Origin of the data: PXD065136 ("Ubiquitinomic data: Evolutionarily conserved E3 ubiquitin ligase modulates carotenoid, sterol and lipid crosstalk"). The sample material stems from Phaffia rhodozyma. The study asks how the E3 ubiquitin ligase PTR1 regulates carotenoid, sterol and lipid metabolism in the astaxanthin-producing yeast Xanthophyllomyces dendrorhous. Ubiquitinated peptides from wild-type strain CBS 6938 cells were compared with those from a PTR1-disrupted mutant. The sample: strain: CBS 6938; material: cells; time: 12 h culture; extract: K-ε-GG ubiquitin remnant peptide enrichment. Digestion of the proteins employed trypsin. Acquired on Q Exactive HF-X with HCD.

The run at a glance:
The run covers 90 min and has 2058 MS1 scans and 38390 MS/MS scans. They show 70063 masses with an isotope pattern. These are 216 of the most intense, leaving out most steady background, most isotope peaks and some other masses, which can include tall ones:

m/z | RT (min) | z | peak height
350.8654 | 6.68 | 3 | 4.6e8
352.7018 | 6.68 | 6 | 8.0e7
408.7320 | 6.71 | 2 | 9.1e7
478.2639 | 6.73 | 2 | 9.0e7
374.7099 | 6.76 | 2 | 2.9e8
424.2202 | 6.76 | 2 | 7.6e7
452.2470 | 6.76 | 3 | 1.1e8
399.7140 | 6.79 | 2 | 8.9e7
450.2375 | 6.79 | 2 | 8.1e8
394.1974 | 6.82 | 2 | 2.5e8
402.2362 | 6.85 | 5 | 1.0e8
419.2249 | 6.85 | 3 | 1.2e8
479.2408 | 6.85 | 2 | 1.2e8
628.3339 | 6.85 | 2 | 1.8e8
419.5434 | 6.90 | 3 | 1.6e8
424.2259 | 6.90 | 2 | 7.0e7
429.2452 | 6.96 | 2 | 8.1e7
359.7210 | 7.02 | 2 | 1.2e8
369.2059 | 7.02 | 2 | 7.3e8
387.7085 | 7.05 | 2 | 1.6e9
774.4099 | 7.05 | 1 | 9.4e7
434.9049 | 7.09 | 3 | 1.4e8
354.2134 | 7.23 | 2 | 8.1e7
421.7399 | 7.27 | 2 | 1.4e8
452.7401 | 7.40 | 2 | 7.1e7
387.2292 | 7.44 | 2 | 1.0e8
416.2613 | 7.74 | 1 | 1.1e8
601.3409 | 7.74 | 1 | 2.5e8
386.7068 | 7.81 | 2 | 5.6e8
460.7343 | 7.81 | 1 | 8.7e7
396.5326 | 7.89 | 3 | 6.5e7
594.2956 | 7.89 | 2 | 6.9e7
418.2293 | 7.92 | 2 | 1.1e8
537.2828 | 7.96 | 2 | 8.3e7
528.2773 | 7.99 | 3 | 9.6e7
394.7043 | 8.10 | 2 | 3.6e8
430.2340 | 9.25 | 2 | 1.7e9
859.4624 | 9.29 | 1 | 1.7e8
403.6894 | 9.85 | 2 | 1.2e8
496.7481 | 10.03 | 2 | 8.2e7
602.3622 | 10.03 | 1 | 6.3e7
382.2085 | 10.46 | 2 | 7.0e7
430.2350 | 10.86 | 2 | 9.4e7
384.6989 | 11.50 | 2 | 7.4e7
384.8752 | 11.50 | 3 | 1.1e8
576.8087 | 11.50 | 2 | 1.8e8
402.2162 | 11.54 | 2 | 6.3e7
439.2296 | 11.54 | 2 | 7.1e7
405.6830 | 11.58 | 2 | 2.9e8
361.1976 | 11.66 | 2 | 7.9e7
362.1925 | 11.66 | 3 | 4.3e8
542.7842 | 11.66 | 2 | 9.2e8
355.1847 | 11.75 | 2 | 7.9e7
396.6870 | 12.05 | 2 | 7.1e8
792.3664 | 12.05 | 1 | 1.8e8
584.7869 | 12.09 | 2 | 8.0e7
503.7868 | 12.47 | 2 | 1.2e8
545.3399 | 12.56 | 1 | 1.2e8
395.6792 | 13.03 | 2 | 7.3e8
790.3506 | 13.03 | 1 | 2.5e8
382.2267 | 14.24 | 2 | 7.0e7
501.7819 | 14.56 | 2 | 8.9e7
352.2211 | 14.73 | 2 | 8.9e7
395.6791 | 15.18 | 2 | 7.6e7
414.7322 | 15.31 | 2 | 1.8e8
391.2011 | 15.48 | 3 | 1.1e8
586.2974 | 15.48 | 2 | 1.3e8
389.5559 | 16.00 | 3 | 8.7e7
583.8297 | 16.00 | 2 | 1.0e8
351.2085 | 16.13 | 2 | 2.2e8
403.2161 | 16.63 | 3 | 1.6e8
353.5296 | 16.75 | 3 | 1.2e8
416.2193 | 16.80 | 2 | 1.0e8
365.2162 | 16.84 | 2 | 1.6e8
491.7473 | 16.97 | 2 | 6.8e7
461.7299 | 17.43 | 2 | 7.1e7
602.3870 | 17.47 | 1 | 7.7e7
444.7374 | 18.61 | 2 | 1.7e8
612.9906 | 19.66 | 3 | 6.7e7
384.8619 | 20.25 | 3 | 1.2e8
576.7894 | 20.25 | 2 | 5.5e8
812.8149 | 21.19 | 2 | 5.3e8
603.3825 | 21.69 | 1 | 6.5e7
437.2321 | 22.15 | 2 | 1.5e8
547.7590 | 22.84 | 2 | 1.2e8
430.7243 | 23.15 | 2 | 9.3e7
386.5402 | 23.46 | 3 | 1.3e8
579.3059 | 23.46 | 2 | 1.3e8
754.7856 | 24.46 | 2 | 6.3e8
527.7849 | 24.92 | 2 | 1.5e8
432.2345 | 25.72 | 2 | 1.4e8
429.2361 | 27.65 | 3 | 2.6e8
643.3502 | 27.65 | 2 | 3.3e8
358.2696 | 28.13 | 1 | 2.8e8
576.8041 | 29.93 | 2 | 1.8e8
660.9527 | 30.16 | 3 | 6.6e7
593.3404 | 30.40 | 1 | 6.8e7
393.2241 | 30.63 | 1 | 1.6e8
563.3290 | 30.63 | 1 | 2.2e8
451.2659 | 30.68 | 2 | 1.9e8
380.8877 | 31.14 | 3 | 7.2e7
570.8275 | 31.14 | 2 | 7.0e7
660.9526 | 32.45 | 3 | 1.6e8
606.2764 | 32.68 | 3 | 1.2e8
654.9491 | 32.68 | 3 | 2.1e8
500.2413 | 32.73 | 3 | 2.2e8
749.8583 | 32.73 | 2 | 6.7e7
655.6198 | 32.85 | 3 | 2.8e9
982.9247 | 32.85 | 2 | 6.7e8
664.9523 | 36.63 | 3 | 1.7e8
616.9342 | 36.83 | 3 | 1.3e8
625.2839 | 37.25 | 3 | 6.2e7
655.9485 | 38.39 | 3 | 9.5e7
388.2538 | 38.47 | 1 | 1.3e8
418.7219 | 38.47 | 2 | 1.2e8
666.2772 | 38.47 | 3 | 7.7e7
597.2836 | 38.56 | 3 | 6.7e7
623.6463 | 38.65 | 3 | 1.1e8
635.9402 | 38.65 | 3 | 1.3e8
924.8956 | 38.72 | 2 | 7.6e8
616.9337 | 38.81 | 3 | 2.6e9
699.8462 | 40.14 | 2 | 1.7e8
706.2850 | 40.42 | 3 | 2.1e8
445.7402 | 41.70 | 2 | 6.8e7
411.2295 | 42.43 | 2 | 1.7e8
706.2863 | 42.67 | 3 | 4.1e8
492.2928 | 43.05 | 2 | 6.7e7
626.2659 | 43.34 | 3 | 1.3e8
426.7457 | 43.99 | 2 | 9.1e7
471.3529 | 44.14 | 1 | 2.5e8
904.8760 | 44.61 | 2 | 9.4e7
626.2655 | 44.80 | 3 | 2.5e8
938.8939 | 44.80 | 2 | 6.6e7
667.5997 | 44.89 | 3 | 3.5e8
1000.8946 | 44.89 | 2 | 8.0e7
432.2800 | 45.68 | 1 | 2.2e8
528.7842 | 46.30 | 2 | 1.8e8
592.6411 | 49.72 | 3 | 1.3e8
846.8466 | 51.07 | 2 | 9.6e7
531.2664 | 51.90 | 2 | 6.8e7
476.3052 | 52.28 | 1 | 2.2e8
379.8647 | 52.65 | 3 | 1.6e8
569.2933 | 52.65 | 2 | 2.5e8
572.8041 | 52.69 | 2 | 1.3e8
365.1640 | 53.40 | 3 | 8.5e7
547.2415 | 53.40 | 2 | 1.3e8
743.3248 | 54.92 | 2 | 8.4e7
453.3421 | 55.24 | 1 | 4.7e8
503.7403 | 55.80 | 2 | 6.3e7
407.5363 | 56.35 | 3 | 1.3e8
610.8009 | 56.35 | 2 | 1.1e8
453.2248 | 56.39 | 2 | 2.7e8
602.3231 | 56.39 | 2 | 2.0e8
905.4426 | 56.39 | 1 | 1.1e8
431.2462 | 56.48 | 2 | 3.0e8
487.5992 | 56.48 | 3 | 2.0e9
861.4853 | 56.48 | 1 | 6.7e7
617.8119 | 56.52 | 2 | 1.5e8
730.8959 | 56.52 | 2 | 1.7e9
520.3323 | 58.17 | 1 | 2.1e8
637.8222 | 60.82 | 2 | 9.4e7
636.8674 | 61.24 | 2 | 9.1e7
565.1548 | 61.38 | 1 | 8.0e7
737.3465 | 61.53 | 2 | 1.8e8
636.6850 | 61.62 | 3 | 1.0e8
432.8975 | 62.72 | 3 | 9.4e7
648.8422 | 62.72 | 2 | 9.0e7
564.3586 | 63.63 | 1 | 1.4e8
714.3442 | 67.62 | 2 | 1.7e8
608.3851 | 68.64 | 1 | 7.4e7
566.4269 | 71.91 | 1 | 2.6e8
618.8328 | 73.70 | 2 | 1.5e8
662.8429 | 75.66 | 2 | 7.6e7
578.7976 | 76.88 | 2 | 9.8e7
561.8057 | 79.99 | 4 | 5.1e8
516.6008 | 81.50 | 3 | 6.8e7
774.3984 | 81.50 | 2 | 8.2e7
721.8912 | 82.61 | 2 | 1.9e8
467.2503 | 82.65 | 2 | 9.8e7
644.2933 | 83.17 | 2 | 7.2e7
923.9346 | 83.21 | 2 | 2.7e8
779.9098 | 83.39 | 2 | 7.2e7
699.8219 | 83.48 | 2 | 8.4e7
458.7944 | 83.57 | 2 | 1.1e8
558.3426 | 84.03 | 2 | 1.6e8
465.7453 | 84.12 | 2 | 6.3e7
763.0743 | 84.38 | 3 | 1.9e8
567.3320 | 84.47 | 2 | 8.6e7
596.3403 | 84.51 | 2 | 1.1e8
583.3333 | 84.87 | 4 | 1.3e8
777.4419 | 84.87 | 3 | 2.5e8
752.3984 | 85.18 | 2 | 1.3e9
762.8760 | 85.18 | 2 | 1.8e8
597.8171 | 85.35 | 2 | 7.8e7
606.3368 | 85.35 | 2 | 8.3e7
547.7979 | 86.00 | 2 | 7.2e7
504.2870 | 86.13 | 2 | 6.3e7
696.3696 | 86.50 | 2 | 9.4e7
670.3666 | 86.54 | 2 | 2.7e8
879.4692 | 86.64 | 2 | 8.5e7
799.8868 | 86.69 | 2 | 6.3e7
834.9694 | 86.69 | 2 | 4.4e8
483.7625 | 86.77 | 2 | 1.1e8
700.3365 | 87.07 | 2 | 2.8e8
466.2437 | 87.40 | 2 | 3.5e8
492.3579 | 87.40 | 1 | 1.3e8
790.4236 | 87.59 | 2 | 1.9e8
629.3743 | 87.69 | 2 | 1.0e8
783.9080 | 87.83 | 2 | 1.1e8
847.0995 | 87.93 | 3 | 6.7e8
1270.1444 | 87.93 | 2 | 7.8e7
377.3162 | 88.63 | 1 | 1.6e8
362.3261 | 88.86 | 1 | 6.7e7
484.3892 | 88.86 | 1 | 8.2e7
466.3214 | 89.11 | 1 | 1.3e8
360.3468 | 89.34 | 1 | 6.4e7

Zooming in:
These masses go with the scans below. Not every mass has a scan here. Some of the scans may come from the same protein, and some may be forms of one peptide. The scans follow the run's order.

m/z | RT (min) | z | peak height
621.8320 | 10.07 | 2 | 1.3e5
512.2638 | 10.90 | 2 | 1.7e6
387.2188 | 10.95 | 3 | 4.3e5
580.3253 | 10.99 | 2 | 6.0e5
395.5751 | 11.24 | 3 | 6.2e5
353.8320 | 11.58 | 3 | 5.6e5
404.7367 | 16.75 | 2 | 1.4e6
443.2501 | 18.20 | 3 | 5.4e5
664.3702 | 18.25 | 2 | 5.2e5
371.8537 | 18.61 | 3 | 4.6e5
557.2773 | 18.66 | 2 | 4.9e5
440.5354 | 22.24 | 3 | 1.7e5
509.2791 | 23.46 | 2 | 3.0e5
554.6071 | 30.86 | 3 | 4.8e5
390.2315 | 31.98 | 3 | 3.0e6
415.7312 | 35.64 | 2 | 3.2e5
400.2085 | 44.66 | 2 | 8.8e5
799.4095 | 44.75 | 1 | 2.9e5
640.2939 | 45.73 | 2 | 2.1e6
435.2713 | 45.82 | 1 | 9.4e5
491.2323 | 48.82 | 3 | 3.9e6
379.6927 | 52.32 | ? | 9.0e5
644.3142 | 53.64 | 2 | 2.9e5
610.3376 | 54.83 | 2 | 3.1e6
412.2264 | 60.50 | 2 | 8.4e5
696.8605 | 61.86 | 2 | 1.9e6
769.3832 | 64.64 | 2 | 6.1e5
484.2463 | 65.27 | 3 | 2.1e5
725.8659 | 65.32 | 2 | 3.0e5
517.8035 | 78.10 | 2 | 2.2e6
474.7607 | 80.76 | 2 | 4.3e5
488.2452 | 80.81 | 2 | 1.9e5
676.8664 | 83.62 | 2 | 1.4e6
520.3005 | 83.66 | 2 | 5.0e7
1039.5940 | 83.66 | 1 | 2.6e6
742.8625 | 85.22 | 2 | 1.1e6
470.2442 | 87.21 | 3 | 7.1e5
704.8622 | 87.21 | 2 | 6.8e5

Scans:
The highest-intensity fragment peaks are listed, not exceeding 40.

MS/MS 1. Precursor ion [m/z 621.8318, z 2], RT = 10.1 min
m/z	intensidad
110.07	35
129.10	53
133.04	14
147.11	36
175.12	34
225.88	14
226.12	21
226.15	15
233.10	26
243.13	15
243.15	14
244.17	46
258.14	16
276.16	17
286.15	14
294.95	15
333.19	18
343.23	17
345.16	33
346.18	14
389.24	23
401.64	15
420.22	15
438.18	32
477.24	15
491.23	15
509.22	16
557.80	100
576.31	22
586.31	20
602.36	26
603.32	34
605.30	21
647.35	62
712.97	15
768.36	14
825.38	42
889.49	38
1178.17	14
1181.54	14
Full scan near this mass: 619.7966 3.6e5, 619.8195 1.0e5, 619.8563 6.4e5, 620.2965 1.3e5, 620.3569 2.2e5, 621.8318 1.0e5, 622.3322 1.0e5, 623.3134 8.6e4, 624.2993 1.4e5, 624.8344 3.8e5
Top hit: AGPQK(gg)ASSNIR
Probability: 0.99
From: Ca2-dependent lipid-binding protein CLB1/vesicle protein vp115/Granuphilin A, contains C2 domain (A0A0F7STR5, Phaffia rhodozyma)
Fragment ions: 557.80 y9²⁺ | 647.35 y6 | 889.49 y7 | 175.12 y1 | 576.31 y5 | 226.12 b3 | 586.31 y10²⁺

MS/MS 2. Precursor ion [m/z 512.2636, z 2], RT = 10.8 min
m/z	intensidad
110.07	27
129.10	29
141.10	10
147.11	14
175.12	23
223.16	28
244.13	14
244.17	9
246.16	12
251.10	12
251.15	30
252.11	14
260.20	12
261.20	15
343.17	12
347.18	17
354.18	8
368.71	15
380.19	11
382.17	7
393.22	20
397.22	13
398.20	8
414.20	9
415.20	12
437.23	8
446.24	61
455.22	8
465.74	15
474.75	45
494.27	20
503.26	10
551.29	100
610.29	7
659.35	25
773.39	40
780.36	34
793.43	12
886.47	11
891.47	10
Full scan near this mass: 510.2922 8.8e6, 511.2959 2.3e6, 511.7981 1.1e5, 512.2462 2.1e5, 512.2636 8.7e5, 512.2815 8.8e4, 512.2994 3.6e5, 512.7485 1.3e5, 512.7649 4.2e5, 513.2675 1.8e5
Top hit: ETK(gg)GTFAR
Probability: 0.99
From: Putative phospholipase (A0A0F7SND7, Phaffia rhodozyma)
Fragment ions: 551.29 y5 | 175.12 y1 | 494.27 y4 | 393.22 y3 | 397.22 y6²⁺ | 246.16 y2 | 793.43 y6 | 503.26 precursor-H2O²⁺ | 455.22 b3-H2O

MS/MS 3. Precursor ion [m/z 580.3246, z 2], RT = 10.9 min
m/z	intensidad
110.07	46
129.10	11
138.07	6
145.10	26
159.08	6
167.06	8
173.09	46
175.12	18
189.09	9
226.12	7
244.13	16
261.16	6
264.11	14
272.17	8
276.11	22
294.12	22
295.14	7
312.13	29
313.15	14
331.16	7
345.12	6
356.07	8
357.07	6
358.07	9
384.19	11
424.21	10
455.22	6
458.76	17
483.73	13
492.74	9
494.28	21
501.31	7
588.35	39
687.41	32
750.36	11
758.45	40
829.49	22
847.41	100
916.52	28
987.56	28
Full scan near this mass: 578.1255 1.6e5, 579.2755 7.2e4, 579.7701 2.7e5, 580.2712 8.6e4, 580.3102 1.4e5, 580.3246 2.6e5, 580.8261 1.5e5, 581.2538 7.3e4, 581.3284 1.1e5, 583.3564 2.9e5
Top hit: TAASAAVSTKPR
Probability: 0.99
From: Phosphotransferase (A0A0F7SGR4, Phaffia rhodozyma)
Fragment ions: 173.09 b2 | 758.45 y7 | 588.35 y5 | 687.41 y6 | 987.56 y10 | 916.52 y9 | 145.10 a2 | 829.49 y8 | 494.28 y10²⁺ | 175.12 y1 | 458.76 y9²⁺ | 244.13 b3 | 313.15 b4-H2O | 384.19 b5-H2O | 189.09 int(ST) | 272.17 y2 | 501.31 y4 | 226.12 b3-H2O | 331.16 b4 | 455.22 b6-H2O | 159.08 int(AS)

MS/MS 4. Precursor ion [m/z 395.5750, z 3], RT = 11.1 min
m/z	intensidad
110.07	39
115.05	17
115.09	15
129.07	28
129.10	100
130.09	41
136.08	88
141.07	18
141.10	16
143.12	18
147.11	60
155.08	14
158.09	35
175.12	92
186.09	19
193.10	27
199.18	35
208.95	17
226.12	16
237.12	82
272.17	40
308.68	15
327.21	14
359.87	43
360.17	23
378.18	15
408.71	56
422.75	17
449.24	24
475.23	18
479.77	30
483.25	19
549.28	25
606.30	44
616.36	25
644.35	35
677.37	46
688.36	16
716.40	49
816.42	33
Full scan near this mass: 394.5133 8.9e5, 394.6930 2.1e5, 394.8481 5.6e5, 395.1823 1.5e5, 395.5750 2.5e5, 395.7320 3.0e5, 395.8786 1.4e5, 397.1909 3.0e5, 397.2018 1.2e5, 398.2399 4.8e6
Top hit: LINKGEK(gg)IR
Probability: 0.98
From: Putative phospholipase (A0A0F7SND7, Phaffia rhodozyma)
Fragment ions: 175.12 y1 | 716.40 y5 | 158.09 y1-NH3 | 199.18 a2 | 479.77 y7²⁺ | 422.75 y6²⁺

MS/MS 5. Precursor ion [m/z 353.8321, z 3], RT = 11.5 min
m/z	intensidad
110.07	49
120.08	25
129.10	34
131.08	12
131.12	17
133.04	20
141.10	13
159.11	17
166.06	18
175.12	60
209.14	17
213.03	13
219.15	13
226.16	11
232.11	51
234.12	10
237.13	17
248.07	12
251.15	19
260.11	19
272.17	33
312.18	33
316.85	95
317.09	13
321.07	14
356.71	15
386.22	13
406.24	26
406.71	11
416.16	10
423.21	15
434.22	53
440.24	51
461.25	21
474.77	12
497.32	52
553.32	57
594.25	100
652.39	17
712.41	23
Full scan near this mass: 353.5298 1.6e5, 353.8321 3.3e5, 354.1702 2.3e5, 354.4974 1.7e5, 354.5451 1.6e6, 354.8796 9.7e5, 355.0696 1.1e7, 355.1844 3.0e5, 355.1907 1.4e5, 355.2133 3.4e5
Top hit: SC(cam)C(cam)VIQHR
Probability: 0.99
From: Metallo-hydrolase oxidoreductase (A0A0F7SIP5, Phaffia rhodozyma)
Fragment ions: 175.12 y1 | 553.32 y4 | 440.24 y3 | 110.07 imm(H) | 312.18 y2 | 133.04 imm(C(cam)) | 652.39 y5 | 423.21 y3-NH3 | 248.07 b2 | 406.71 y6²⁺

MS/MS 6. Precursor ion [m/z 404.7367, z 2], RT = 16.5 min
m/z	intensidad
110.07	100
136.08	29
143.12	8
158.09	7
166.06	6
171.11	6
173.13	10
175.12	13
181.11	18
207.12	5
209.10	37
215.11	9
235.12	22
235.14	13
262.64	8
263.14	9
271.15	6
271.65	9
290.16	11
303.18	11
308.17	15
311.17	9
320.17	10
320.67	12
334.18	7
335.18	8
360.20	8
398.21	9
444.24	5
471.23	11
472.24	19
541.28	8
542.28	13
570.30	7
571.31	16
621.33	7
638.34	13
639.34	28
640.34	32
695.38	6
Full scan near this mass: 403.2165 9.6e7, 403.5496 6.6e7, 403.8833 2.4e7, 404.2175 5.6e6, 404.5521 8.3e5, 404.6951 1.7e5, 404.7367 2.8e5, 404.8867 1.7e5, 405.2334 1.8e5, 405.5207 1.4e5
Top hit: LSINPHK
Probability: 0.60
Alternative assignments: another sequence or form, probability 0.40
From: Phosphotransferase (A0A0F7SGR4, Phaffia rhodozyma), if the peptide is right
Fragment ions: 110.07 imm(H) | 173.13 a2 | 695.38 y6
Another precursor seems to contribute: HAVYVPHTAGR [z=3] - 175.12 y1 | 209.10 b2 | 303.18 y3 | 308.17 b3 | 471.23 b4 | 541.28 y5 | 570.30 b5 | 638.34 y6

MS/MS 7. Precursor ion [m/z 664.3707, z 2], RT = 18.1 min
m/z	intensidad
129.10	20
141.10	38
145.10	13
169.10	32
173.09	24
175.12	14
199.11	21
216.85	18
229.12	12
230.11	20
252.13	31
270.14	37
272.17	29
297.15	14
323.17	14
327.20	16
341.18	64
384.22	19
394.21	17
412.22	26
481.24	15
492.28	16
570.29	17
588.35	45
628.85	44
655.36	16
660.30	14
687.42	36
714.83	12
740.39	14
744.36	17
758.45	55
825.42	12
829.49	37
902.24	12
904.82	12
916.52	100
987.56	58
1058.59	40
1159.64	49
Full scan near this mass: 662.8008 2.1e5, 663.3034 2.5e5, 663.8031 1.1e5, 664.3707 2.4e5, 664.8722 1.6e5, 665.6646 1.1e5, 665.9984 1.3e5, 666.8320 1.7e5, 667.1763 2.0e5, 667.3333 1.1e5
Relative to scan 3, this peptide measures about 168.09 Da heavier. The peaks in common include scan 3's y1, y2, y5, y6, y7, y8, y9 and y10. Shifted by that mass: that scan's b2 to 341.18 (b4 here), b3 to 412.22 (b5 here).
Top hit: APTAASAAVSTKPR
Probability: 0.99
From: Phosphotransferase (A0A0F7SGR4, Phaffia rhodozyma)
Fragment ions: 916.52 y9 | 341.18 b4 | 987.56 y10 | 758.45 y7 | 1159.64 y12 | 588.35 y5 | 628.85 y13²⁺ | 1058.59 y11 | 141.10 a2 | 829.49 y8 | 270.14 b3 | 687.42 y6 | 169.10 b2 | 252.13 b3-H2O | 272.17 y2 | 412.22 b5 | 173.09 int(TA) | 199.11 int(PT) | 230.11 int(AAS) | 384.22 a5 | 394.21 b5-H2O | 570.29 b7 | 655.36 precursor-H2O²⁺ | 327.20 int(TKP) | 481.24 b6-H2O | 323.17 b4-H2O | 175.12 y1 | 740.39 b9 | 145.10 int(TA-CO)

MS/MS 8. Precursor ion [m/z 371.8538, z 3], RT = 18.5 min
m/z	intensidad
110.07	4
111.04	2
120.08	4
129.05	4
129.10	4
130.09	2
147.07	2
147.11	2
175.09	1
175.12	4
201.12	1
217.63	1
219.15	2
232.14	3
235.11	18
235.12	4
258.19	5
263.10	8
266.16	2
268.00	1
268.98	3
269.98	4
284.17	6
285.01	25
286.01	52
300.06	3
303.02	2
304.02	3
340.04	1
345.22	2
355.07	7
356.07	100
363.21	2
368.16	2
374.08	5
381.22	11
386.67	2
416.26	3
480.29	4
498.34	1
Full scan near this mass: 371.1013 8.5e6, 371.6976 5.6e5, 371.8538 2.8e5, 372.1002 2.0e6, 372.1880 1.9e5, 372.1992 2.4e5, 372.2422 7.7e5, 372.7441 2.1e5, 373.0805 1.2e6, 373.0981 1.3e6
Top hit: TEHMAQAIGR
Probability: 0.90
From: Metallo-hydrolase oxidoreductase (A0A0F7SIP5, Phaffia rhodozyma)
Fragment ions: 175.12 y1 | 110.07 imm(H) | 416.26 y4 | 232.14 y2 | 345.22 y3 | 368.16 b3

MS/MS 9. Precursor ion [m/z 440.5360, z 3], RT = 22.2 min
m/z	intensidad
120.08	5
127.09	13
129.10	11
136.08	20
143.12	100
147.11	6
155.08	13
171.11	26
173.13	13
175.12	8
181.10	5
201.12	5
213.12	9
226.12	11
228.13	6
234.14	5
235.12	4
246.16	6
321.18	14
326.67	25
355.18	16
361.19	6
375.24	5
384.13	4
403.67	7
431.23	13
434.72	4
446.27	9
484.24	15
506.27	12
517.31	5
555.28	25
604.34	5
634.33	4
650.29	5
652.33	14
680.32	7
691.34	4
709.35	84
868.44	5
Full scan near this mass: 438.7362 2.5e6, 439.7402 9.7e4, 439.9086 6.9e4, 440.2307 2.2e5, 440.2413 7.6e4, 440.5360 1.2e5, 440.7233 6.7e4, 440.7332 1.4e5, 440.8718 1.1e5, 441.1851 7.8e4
Top hit: YC(cam)QPHQPAYR
Probability: 0.75
Alternative assignments: another sequence or form, probability 0.25
From: HMG-box transcription factor (A0A0F7SR21, Phaffia rhodozyma), if the peptide is right
Fragment ions: 136.08 imm(Y) | 506.27 y4 | 175.12 y1 | 868.44 y7 | 434.72 y7²⁺ | 634.33 y5
Another precursor seems to contribute: GIGPAYSSK [z=2] - 147.11 y1 | 171.11 b2 | 228.13 b3 | 234.14 y2 | 321.18 y3 | 484.24 y4 | 555.28 y5 | 652.33 y6 | 709.35 y7

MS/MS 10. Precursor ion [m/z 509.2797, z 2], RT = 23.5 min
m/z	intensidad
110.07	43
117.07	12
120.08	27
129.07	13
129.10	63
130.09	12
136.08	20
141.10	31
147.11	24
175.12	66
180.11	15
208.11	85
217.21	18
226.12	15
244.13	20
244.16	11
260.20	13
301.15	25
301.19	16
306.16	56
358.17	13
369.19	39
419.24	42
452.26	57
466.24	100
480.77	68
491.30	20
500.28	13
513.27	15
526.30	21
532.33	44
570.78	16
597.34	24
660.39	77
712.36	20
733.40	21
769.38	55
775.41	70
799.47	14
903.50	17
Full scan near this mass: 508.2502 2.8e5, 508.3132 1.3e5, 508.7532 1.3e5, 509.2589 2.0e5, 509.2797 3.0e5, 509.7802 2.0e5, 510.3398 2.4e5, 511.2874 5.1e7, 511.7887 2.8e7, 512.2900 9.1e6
Top hit: K(gg)DQLIMR
Probability: 0.99
From: Putative phospholipase (A0A0F7SND7, Phaffia rhodozyma)
Fragment ions: 660.39 y5 | 775.41 y6 | 175.12 y1 | 306.16 y2 | 532.33 y4 | 419.24 y3 | 500.28 precursor-H2O²⁺ | 358.17 b2

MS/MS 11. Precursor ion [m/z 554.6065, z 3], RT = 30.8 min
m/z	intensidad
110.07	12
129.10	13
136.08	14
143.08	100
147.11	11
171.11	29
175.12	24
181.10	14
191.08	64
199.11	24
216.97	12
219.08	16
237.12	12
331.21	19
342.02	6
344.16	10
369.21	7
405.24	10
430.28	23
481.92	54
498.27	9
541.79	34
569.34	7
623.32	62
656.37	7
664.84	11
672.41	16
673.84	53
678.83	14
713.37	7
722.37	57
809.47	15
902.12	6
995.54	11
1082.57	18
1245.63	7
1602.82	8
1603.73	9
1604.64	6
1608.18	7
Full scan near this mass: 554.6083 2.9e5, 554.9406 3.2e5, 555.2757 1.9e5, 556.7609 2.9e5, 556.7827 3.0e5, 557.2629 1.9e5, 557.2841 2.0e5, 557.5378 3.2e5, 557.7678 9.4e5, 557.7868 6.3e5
Top hit: SMPTYSGEHK(gg)VGVR
Probability: 0.99
From: Putative phospholipase (A0A0F7SND7, Phaffia rhodozyma)
Fragment ions: 191.08 a2 | 623.32 y10²⁺ | 722.37 y12²⁺ | 481.92 y12³⁺ | 673.84 y11²⁺ | 541.79 y9²⁺ | 171.11 int(PT-CO) | 175.12 y1 | 199.11 int(PT) | 430.28 y4 | 331.21 y3 | 1082.57 y9 | 672.41 y5 | 219.08 b2 | 809.47 y6 | 181.10 int(PT-H2O) | 136.08 imm(Y) | 110.07 imm(H) | 995.54 y8 | 664.84 y11-H2O²⁺ | 405.24 y6²⁺ | 498.27 y8²⁺ | 1245.63 y10 | 713.37 y12-H2O²⁺

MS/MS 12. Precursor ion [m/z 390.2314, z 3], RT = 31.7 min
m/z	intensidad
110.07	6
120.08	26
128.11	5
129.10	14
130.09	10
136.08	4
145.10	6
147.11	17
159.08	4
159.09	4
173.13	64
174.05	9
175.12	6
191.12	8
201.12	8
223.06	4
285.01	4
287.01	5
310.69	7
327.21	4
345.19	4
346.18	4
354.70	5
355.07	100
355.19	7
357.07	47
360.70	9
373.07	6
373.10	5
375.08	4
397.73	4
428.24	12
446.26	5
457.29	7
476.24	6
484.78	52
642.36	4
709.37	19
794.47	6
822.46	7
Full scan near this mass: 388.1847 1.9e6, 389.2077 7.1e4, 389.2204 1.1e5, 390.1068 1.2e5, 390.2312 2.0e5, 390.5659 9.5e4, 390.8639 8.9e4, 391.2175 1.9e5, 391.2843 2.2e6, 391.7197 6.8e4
Top hit: no reliable match

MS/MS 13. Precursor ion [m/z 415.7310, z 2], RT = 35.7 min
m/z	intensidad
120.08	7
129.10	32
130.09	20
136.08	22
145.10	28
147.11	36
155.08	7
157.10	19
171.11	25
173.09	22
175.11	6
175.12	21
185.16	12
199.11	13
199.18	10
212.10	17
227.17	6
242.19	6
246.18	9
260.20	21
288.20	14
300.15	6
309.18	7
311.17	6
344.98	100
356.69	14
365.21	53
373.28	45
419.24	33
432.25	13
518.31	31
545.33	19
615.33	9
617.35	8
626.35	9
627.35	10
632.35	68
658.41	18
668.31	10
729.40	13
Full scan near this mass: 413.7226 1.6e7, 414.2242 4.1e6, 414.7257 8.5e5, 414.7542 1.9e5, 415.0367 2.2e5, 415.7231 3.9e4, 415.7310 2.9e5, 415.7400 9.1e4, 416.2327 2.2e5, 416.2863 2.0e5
Top hit: TPNVMLR
Probability: 0.99
From: Ca2-dependent lipid-binding protein CLB1/vesicle protein vp115/Granuphilin A, contains C2 domain (A0A0F7STR5, Phaffia rhodozyma)
Fragment ions: 632.35 y5 | 365.21 y6²⁺ | 419.24 y3 | 518.31 y4 | 171.11 a2 | 175.12 y1 | 288.20 y2 | 356.69 y6-NH3²⁺ | 199.11 b2 | 729.40 y6 | 615.33 y5-NH3 | 311.17 int(PNV)

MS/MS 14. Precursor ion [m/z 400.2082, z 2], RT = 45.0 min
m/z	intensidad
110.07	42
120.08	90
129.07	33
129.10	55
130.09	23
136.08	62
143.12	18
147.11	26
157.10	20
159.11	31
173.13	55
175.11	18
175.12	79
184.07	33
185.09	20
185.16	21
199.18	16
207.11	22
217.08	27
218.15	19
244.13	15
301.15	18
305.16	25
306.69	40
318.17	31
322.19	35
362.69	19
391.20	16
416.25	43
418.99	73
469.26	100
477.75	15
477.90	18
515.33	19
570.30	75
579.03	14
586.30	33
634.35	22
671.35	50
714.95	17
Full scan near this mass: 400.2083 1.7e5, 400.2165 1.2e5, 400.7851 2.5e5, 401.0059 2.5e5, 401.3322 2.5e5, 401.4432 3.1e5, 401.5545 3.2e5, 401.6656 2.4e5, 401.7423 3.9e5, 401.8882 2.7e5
Top hit: GATTFFR
Probability: 0.90
From: Uncharacterized protein (A0A0F7SNA5, Phaffia rhodozyma)
Fragment ions: 469.26 y3 | 120.08 imm(F) | 175.12 y1 | 570.30 y4 | 671.35 y5 | 322.19 y2 | 129.07 b2 | 305.16 y2-NH3 | 362.69 y6-H2O²⁺ | 391.20 precursor-H2O²⁺

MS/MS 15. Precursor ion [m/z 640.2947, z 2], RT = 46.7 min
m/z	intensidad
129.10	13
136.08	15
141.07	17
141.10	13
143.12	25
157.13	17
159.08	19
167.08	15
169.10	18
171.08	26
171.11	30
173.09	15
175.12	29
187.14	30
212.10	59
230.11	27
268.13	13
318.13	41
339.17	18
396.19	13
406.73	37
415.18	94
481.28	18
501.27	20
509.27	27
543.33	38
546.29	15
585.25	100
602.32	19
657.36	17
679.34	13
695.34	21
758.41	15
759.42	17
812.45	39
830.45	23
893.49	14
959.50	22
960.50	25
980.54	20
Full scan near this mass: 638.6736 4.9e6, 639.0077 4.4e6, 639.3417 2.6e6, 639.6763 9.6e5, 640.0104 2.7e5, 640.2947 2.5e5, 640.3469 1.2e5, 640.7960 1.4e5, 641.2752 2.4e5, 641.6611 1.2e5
Top hit: no confident match

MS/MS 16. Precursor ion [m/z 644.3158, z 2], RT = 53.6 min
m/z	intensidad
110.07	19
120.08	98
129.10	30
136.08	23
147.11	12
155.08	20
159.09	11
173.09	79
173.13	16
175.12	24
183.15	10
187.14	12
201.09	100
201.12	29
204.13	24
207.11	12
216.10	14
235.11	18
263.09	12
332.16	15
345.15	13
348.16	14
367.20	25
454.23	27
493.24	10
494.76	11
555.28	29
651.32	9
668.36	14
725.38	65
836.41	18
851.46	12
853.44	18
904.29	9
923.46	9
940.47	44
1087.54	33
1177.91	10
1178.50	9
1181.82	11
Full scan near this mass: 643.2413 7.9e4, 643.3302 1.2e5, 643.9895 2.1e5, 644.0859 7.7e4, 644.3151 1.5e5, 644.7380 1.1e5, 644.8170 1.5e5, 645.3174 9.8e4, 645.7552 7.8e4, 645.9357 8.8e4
Top hit: AEFSQGLTSYGK
Probability: 0.99
From: Phosphotransferase (A0A0F7SGR4, Phaffia rhodozyma)
Fragment ions: 201.09 b2 | 120.08 imm(F) | 173.09 a2 | 725.38 y7 | 940.47 y9 | 1087.54 y10 | 129.10 y1-H2O | 555.28 y5 | 454.23 y4 | 367.20 y3 | 204.13 y2 | 136.08 imm(Y) | 235.11 int(FS) | 836.41 y8-NH3 | 853.44 y8 | 348.16 b3 | 668.36 y6 | 216.10 int(SQ) | 147.11 y1 | 207.11 int(FS-CO)

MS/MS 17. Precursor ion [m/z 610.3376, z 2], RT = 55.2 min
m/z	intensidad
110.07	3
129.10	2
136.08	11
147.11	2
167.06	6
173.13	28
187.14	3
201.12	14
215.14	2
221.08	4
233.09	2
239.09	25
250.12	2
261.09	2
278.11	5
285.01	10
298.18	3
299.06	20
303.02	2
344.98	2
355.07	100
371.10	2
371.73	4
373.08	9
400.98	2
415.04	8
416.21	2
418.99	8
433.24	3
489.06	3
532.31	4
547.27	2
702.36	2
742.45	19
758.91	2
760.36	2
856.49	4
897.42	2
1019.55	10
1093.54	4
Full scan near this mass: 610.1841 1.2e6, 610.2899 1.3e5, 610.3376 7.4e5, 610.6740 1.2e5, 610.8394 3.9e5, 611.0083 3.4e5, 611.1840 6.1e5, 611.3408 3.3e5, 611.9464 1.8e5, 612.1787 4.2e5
Top hit: TVYNPLVQGTK
Probability: 0.99
From: Ca2-dependent lipid-binding protein CLB1/vesicle protein vp115/Granuphilin A, contains C2 domain (A0A0F7STR5, Phaffia rhodozyma)
Fragment ions: 173.13 a2 | 742.45 y7 | 201.12 b2 | 136.08 imm(Y) | 1019.55 y9 | 371.73 y7²⁺ | 856.49 y8 | 532.31 y5 | 433.24 y4 | 129.10 y1-H2O | 416.21 y4-NH3 | 147.11 y1

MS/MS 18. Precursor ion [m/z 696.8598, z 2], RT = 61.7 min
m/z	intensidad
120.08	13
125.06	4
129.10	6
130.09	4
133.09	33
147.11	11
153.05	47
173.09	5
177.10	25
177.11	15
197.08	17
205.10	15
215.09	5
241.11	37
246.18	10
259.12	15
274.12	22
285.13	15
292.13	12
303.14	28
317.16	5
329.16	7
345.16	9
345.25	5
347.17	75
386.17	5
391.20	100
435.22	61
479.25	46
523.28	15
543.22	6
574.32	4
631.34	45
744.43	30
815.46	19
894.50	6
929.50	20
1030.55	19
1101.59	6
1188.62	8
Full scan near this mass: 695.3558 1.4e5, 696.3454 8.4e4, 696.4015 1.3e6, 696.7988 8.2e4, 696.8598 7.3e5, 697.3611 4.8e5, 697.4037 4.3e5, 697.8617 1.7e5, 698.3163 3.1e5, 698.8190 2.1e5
Top hit: GFSATNAIGNDVVK
Probability: 0.99
From: Phosphotransferase (A0A0F7SGR4, Phaffia rhodozyma)
Fragment ions: 631.34 y6 | 744.43 y7 | 177.10 a2 | 274.12 b3-H2O | 929.50 y9 | 815.46 y8 | 1030.55 y10 | 205.10 b2 | 120.08 imm(F) | 292.13 b3 | 147.11 y1 | 246.18 y2 | 345.16 b4-H2O | 1188.62 y12 | 129.10 y1-H2O | 1101.59 y11 | 386.17 int(GNDV) | 345.25 y3 | 130.09 y1-NH3 | 574.32 y5

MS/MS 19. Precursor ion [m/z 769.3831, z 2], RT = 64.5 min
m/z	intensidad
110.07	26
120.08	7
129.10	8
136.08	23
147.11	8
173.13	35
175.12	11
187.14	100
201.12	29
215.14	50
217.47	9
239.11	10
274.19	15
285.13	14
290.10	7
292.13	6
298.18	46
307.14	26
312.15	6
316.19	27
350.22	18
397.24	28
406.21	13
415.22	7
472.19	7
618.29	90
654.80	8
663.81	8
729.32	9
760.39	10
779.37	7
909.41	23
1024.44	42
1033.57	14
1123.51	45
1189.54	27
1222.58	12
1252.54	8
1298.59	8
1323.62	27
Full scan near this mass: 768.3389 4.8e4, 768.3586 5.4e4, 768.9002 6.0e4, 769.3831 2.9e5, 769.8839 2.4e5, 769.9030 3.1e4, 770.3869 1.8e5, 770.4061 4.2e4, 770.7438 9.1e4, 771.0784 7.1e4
Top hit: TITVVDYQPDVC(cam)K
Probability: 0.99
From: Ca2-dependent lipid-binding protein CLB1/vesicle protein vp115/Granuphilin A, contains C2 domain (A0A0F7STR5, Phaffia rhodozyma)
Fragment ions: 187.14 a2 | 618.29 y5 | 215.14 b2 | 298.18 b3-H2O | 1123.51 y9 | 1024.44 y8 | 173.13 int(TV-CO) | 201.12 int(TV) | 397.24 b4-H2O | 316.19 b3 | 1323.62 y11 | 307.14 y2 | 136.08 imm(Y) | 909.41 y7 | 406.21 y3 | 1222.58 y10 | 729.32 y6-NH3 | 147.11 y1 | 129.10 y1-H2O | 472.19 int(PDVC(cam)) | 415.22 int(TVVD) | 312.15 int(PDV) | 292.13 int(YQ)

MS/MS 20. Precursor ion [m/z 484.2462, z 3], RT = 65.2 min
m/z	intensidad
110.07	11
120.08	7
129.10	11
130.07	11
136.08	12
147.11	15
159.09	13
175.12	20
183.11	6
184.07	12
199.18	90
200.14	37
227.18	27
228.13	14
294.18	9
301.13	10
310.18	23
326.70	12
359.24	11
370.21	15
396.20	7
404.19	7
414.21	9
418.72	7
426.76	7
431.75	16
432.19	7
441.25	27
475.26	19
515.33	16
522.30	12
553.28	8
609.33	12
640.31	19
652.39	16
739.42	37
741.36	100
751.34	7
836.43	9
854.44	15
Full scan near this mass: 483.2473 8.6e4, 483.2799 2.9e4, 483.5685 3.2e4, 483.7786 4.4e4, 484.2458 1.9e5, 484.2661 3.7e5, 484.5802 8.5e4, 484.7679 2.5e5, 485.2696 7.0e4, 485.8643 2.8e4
Top hit: HYLWNQSYIAR
Probability: 0.99
From: Uncharacterized protein (A0A0F7SJV7, Phaffia rhodozyma)
Fragment ions: 175.12 y1 | 159.09 imm(W) | 136.08 imm(Y) | 522.30 y4 | 609.33 y5 | 110.07 imm(H) | 359.24 y3 | 301.13 b2 | 414.21 b3 | 396.20 b3-H2O
Another precursor seems to contribute: LLTSGWYK [z=2] - 147.11 y1 | 227.18 b2 | 310.18 y2 | 553.28 y4 | 640.31 y5 | 741.36 y6 | 854.44 y7

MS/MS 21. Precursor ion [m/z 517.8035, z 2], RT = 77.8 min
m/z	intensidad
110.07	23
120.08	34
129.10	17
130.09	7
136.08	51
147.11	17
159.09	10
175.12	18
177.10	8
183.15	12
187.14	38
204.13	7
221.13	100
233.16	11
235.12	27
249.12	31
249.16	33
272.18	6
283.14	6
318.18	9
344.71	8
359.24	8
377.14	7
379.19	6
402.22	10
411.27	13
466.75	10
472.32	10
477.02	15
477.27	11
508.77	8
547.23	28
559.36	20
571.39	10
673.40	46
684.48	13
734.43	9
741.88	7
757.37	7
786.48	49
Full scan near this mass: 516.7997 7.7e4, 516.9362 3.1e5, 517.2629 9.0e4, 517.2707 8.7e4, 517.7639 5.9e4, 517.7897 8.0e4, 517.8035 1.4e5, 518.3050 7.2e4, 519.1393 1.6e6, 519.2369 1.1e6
Top hit: TFINSIIAR
Probability: 0.99
From: HMG-box transcription factor (A0A0F7SR21, Phaffia rhodozyma)
Fragment ions: 221.13 a2 | 786.48 y7 | 673.40 y6 | 120.08 imm(F) | 249.12 b2 | 559.36 y5 | 175.12 y1 | 472.32 y4 | 359.24 y3

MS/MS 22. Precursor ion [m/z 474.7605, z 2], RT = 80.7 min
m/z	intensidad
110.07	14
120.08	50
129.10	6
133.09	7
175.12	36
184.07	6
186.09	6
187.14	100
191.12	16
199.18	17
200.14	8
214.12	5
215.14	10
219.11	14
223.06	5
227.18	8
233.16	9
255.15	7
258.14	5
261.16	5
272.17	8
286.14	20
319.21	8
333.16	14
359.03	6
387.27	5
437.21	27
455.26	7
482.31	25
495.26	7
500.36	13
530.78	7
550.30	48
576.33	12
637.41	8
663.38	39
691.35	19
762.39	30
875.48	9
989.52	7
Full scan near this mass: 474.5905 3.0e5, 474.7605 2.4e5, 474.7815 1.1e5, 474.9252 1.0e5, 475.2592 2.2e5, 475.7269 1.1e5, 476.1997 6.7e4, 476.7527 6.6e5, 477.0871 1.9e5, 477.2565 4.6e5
Top hit: GDILLFDR
Probability: 0.99
From: Uncharacterized protein (A0A0F7SNA5, Phaffia rhodozyma)
Fragment ions: 120.08 imm(F) | 550.30 y4 | 663.38 y5 | 175.12 y1 | 437.21 y3 | 286.14 b3 | 258.14 a3
Another precursor seems to contribute: TIFANLADIC(cam)KR [z=3] - 215.14 b2 | 576.33 y4 | 691.35 y5 | 762.39 y6 | 875.48 y7 | 989.52 y8

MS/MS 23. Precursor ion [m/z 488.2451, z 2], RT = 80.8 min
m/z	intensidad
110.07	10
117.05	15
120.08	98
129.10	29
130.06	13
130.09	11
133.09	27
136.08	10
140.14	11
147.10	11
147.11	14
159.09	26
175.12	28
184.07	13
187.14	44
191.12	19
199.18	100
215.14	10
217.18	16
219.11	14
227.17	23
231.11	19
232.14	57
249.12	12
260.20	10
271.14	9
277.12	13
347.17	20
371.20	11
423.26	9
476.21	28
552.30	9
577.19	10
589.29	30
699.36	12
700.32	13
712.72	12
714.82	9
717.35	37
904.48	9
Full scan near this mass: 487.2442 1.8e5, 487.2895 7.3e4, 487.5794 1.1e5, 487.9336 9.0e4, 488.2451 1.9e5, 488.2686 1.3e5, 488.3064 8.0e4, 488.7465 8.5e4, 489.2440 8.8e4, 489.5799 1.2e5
Top hit: EFFEYLK
Probability: 0.99
From: Uncharacterized protein (A0A0F7SNA5, Phaffia rhodozyma)
Fragment ions: 120.08 imm(F) | 129.10 y1-H2O | 147.11 y1 | 277.12 b2 | 249.12 a2 | 699.36 y5 | 130.09 y1-NH3 | 136.08 imm(Y) | 260.20 y2 | 423.26 y3 | 552.30 y4

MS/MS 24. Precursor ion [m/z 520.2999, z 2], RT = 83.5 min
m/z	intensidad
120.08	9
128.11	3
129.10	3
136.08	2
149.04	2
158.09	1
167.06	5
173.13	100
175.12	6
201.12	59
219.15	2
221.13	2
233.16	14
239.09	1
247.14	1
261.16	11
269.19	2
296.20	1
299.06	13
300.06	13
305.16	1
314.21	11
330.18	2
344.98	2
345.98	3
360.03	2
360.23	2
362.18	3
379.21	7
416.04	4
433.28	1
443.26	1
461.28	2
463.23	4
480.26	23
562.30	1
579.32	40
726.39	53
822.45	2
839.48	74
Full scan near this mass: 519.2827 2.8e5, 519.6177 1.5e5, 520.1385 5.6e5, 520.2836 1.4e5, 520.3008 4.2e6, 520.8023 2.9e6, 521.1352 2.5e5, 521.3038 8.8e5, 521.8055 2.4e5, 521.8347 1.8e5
Top hit: TVLFVTGFR
Probability: 0.99
From: Rna-binding domain-containing protein (A0A0F7ST19, Phaffia rhodozyma)
Fragment ions: 173.13 a2 | 839.48 y7 | 201.12 b2 | 726.39 y6 | 579.32 y5 | 480.26 y4 | 233.16 int(LF-CO) | 314.21 b3 | 261.16 int(LF) | 120.08 imm(F) | 379.21 y3 | 175.12 y1 | 463.23 y4-NH3 | 362.18 y3-NH3 | 219.15 int(FV-CO) | 461.28 b4 | 360.23 int(VLF) | 822.45 y7-NH3 | 305.16 y2-NH3 | 158.09 y1-NH3 | 296.20 b3-H2O | 247.14 int(FV) | 433.28 a4 | 562.30 y5-NH3 | 443.26 b4-H2O

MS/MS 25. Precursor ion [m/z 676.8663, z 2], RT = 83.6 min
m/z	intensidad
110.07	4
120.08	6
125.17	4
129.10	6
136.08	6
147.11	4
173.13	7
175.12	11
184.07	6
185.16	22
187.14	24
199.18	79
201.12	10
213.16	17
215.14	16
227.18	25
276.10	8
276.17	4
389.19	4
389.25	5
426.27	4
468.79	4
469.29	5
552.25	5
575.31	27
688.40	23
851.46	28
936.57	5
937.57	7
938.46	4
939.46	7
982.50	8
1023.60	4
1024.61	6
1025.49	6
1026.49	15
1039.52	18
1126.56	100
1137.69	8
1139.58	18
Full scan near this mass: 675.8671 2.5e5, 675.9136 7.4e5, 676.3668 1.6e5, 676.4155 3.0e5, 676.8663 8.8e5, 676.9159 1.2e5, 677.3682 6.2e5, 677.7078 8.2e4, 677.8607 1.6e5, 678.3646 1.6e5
Top hit: LISGMYLGEITR
Probability: 0.99
From: Phosphotransferase (A0A0F7SGR4, Phaffia rhodozyma)
Fragment ions: 1126.56 y10 | 199.18 a2 | 851.46 y7 | 575.31 y5 | 227.18 b2 | 187.14 int(IT-CO) | 688.40 y6 | 1039.52 y9 | 215.14 int(IT) | 175.12 y1 | 201.12 int(IS) | 982.50 y8 | 276.10 int(SGM) | 173.13 int(IS-CO) | 136.08 imm(Y) | 389.25 y3 | 276.17 y2 | 389.19 int(ISGM)

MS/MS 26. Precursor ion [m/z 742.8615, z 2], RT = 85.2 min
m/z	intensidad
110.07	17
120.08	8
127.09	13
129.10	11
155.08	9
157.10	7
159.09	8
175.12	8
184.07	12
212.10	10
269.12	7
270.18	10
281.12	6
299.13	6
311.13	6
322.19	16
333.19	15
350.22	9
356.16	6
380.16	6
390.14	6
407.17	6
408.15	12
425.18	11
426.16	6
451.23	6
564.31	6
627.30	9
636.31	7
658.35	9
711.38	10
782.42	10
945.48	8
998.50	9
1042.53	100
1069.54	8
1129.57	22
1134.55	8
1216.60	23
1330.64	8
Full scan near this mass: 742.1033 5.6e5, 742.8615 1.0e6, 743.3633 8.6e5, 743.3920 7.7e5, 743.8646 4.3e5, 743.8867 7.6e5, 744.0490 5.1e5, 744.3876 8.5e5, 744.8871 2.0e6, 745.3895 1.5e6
Top hit: GPNSSPYAFIEFR
Probability: 0.99
From: Rna-binding domain-containing protein (A0A0F7ST19, Phaffia rhodozyma)
Fragment ions: 1042.53 y8 | 1216.60 y10 | 1129.57 y9 | 322.19 y2 | 127.09 a2 | 425.18 b5-H2O | 711.38 y5 | 782.42 y6 | 212.10 int(PN) | 155.08 b2 | 945.48 y7 | 1330.64 y11 | 175.12 y1 | 120.08 imm(F) | 269.12 b3 | 451.23 y3 | 281.12 int(PNS-H2O) | 299.13 int(PNS) | 426.16 b5-NH3 | 564.31 y4 | 356.16 b4

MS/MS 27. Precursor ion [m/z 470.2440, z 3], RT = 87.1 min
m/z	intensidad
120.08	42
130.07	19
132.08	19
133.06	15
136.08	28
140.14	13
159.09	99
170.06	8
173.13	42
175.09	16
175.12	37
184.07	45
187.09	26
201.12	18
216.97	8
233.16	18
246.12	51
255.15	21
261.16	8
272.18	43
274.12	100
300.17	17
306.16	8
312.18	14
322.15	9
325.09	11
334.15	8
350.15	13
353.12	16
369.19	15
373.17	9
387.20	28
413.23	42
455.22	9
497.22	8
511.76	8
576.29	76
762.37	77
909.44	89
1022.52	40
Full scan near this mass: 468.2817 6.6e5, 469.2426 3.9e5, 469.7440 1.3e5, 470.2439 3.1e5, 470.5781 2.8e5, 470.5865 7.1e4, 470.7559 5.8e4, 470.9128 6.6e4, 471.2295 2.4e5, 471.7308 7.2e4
Top hit: ISWLFWYTHR
Probability: 0.99
From: Predicted mRNA cap-binding protein related to eIF-4E (A0A0F7SND5, Phaffia rhodozyma)
Fragment ions: 274.12 int(SW) | 159.09 imm(W) | 909.44 y6 | 762.37 y5 | 576.29 y4 | 246.12 int(SW-CO) | 272.18 int(WL-CO) | 120.08 imm(F) | 413.23 y3 | 173.13 a2 | 1022.52 y7 | 175.12 y1 | 136.08 imm(Y) | 387.20 b3 | 233.16 int(LF-CO) | 201.12 b2 | 300.17 int(WL) | 369.19 b3-H2O | 312.18 y2 | 350.15 int(WY) | 322.15 int(WY-CO) | 455.22 y6²⁺ | 373.17 y5-NH3²⁺ | 306.16 int(FW-CO) | 334.15 int(FW) | 261.16 int(LF) | 511.76 y7²⁺ | 497.22 int(FWY)

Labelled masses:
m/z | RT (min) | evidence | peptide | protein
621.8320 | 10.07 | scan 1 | AGPQK(gg)ASSNIR | Ca2-dependent lipid-binding protein CLB1/vesicle protein vp115/Granuphilin A, contains C2 domain (A0A0F7STR5)
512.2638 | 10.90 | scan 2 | ETK(gg)GTFAR | Putative phospholipase (A0A0F7SND7)
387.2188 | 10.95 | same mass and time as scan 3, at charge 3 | TAASAAVSTKPR | Phosphotransferase (A0A0F7SGR4)
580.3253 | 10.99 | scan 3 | TAASAAVSTKPR | Phosphotransferase (A0A0F7SGR4)
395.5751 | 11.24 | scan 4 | LINKGEK(gg)IR | Putative phospholipase (A0A0F7SND7)
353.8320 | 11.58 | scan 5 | SC(cam)C(cam)VIQHR | Metallo-hydrolase oxidoreductase (A0A0F7SIP5)
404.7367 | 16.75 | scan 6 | LSINPHK (uncertain) | Phosphotransferase (A0A0F7SGR4), if the peptide is right
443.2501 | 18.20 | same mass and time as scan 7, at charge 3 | APTAASAAVSTKPR | Phosphotransferase (A0A0F7SGR4)
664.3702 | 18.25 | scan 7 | APTAASAAVSTKPR | Phosphotransferase (A0A0F7SGR4)
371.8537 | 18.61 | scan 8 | TEHMAQAIGR | Metallo-hydrolase oxidoreductase (A0A0F7SIP5)
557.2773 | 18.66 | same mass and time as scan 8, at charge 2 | TEHMAQAIGR | Metallo-hydrolase oxidoreductase (A0A0F7SIP5)
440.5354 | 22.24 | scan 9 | YC(cam)QPHQPAYR (uncertain) | HMG-box transcription factor (A0A0F7SR21), if the peptide is right
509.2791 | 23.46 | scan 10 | K(gg)DQLIMR | Putative phospholipase (A0A0F7SND7)
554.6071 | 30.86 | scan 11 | SMPTYSGEHK(gg)VGVR | Putative phospholipase (A0A0F7SND7)
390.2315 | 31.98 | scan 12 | not assigned | -
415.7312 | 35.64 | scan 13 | TPNVMLR | Ca2-dependent lipid-binding protein CLB1/vesicle protein vp115/Granuphilin A, contains C2 domain (A0A0F7STR5)
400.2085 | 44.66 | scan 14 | GATTFFR | Uncharacterized protein (A0A0F7SNA5)
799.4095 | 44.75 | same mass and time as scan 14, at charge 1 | GATTFFR | Uncharacterized protein (A0A0F7SNA5)
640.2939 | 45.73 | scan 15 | not assigned | -
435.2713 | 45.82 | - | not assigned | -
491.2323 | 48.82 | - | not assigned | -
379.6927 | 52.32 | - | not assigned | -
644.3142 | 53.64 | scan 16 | AEFSQGLTSYGK | Phosphotransferase (A0A0F7SGR4)
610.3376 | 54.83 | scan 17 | TVYNPLVQGTK | Ca2-dependent lipid-binding protein CLB1/vesicle protein vp115/Granuphilin A, contains C2 domain (A0A0F7STR5)
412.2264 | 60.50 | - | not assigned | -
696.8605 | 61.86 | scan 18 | GFSATNAIGNDVVK | Phosphotransferase (A0A0F7SGR4)
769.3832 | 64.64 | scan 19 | TITVVDYQPDVC(cam)K | Ca2-dependent lipid-binding protein CLB1/vesicle protein vp115/Granuphilin A, contains C2 domain (A0A0F7STR5)
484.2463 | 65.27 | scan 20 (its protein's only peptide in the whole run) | HYLWNQSYIAR | Uncharacterized protein (A0A0F7SJV7) (rests on one peptide)
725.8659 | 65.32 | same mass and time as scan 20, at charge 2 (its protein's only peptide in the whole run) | HYLWNQSYIAR | Uncharacterized protein (A0A0F7SJV7) (rests on one peptide)
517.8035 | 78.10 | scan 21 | TFINSIIAR | HMG-box transcription factor (A0A0F7SR21)
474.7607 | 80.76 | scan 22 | GDILLFDR | Uncharacterized protein (A0A0F7SNA5)
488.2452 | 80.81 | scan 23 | EFFEYLK | Uncharacterized protein (A0A0F7SNA5)
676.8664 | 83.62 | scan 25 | LISGMYLGEITR | Phosphotransferase (A0A0F7SGR4)
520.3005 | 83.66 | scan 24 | TVLFVTGFR | Rna-binding domain-containing protein (A0A0F7ST19)
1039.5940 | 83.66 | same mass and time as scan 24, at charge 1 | TVLFVTGFR | Rna-binding domain-containing protein (A0A0F7ST19)
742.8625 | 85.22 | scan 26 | GPNSSPYAFIEFR | Rna-binding domain-containing protein (A0A0F7ST19)
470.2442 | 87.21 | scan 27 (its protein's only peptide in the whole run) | ISWLFWYTHR | Predicted mRNA cap-binding protein related to eIF-4E (A0A0F7SND5) (rests on one peptide)
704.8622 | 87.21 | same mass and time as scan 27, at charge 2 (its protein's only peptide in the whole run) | ISWLFWYTHR | Predicted mRNA cap-binding protein related to eIF-4E (A0A0F7SND5) (rests on one peptide)

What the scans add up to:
- Scans 1, 13, 17 and 19: 4 peptides of Ca2-dependent lipid-binding protein CLB1/vesicle protein vp115/Granuphilin A, contains C2 domain (A0A0F7STR5, Phaffia rhodozyma). These scans cover residues 604-610, 1167-1177 and 1277-1300 of its 1450 residues.
- Scans 2, 4, 10 and 11: 4 peptides of Putative phospholipase (A0A0F7SND7, Phaffia rhodozyma). These scans cover residues 27-40, 49-56, 229-235 and 248-256 of its 438 residues.
- Scans 3, 7, 16, 18 and 25: 5 peptides of Phosphotransferase (A0A0F7SGR4, Phaffia rhodozyma). These scans cover residues 2-15, 43-54, 170-183 and 299-310 of its 500 residues. Scan 6 may belong here too.
- Scans 5 and 8: 2 peptides of Metallo-hydrolase oxidoreductase (A0A0F7SIP5, Phaffia rhodozyma). These scans cover residues 51-58 and 493-502 of its 866 residues.
- Scans 14, 22 and 23: 3 peptides of Uncharacterized protein (A0A0F7SNA5, Phaffia rhodozyma). These scans cover residues 86-92, 114-120 and 202-209 of its 360 residues.
- Scans 24 and 26: 2 peptides of Rna-binding domain-containing protein (A0A0F7ST19, Phaffia rhodozyma). These scans cover residues 38-46 and 74-86 of its 252 residues.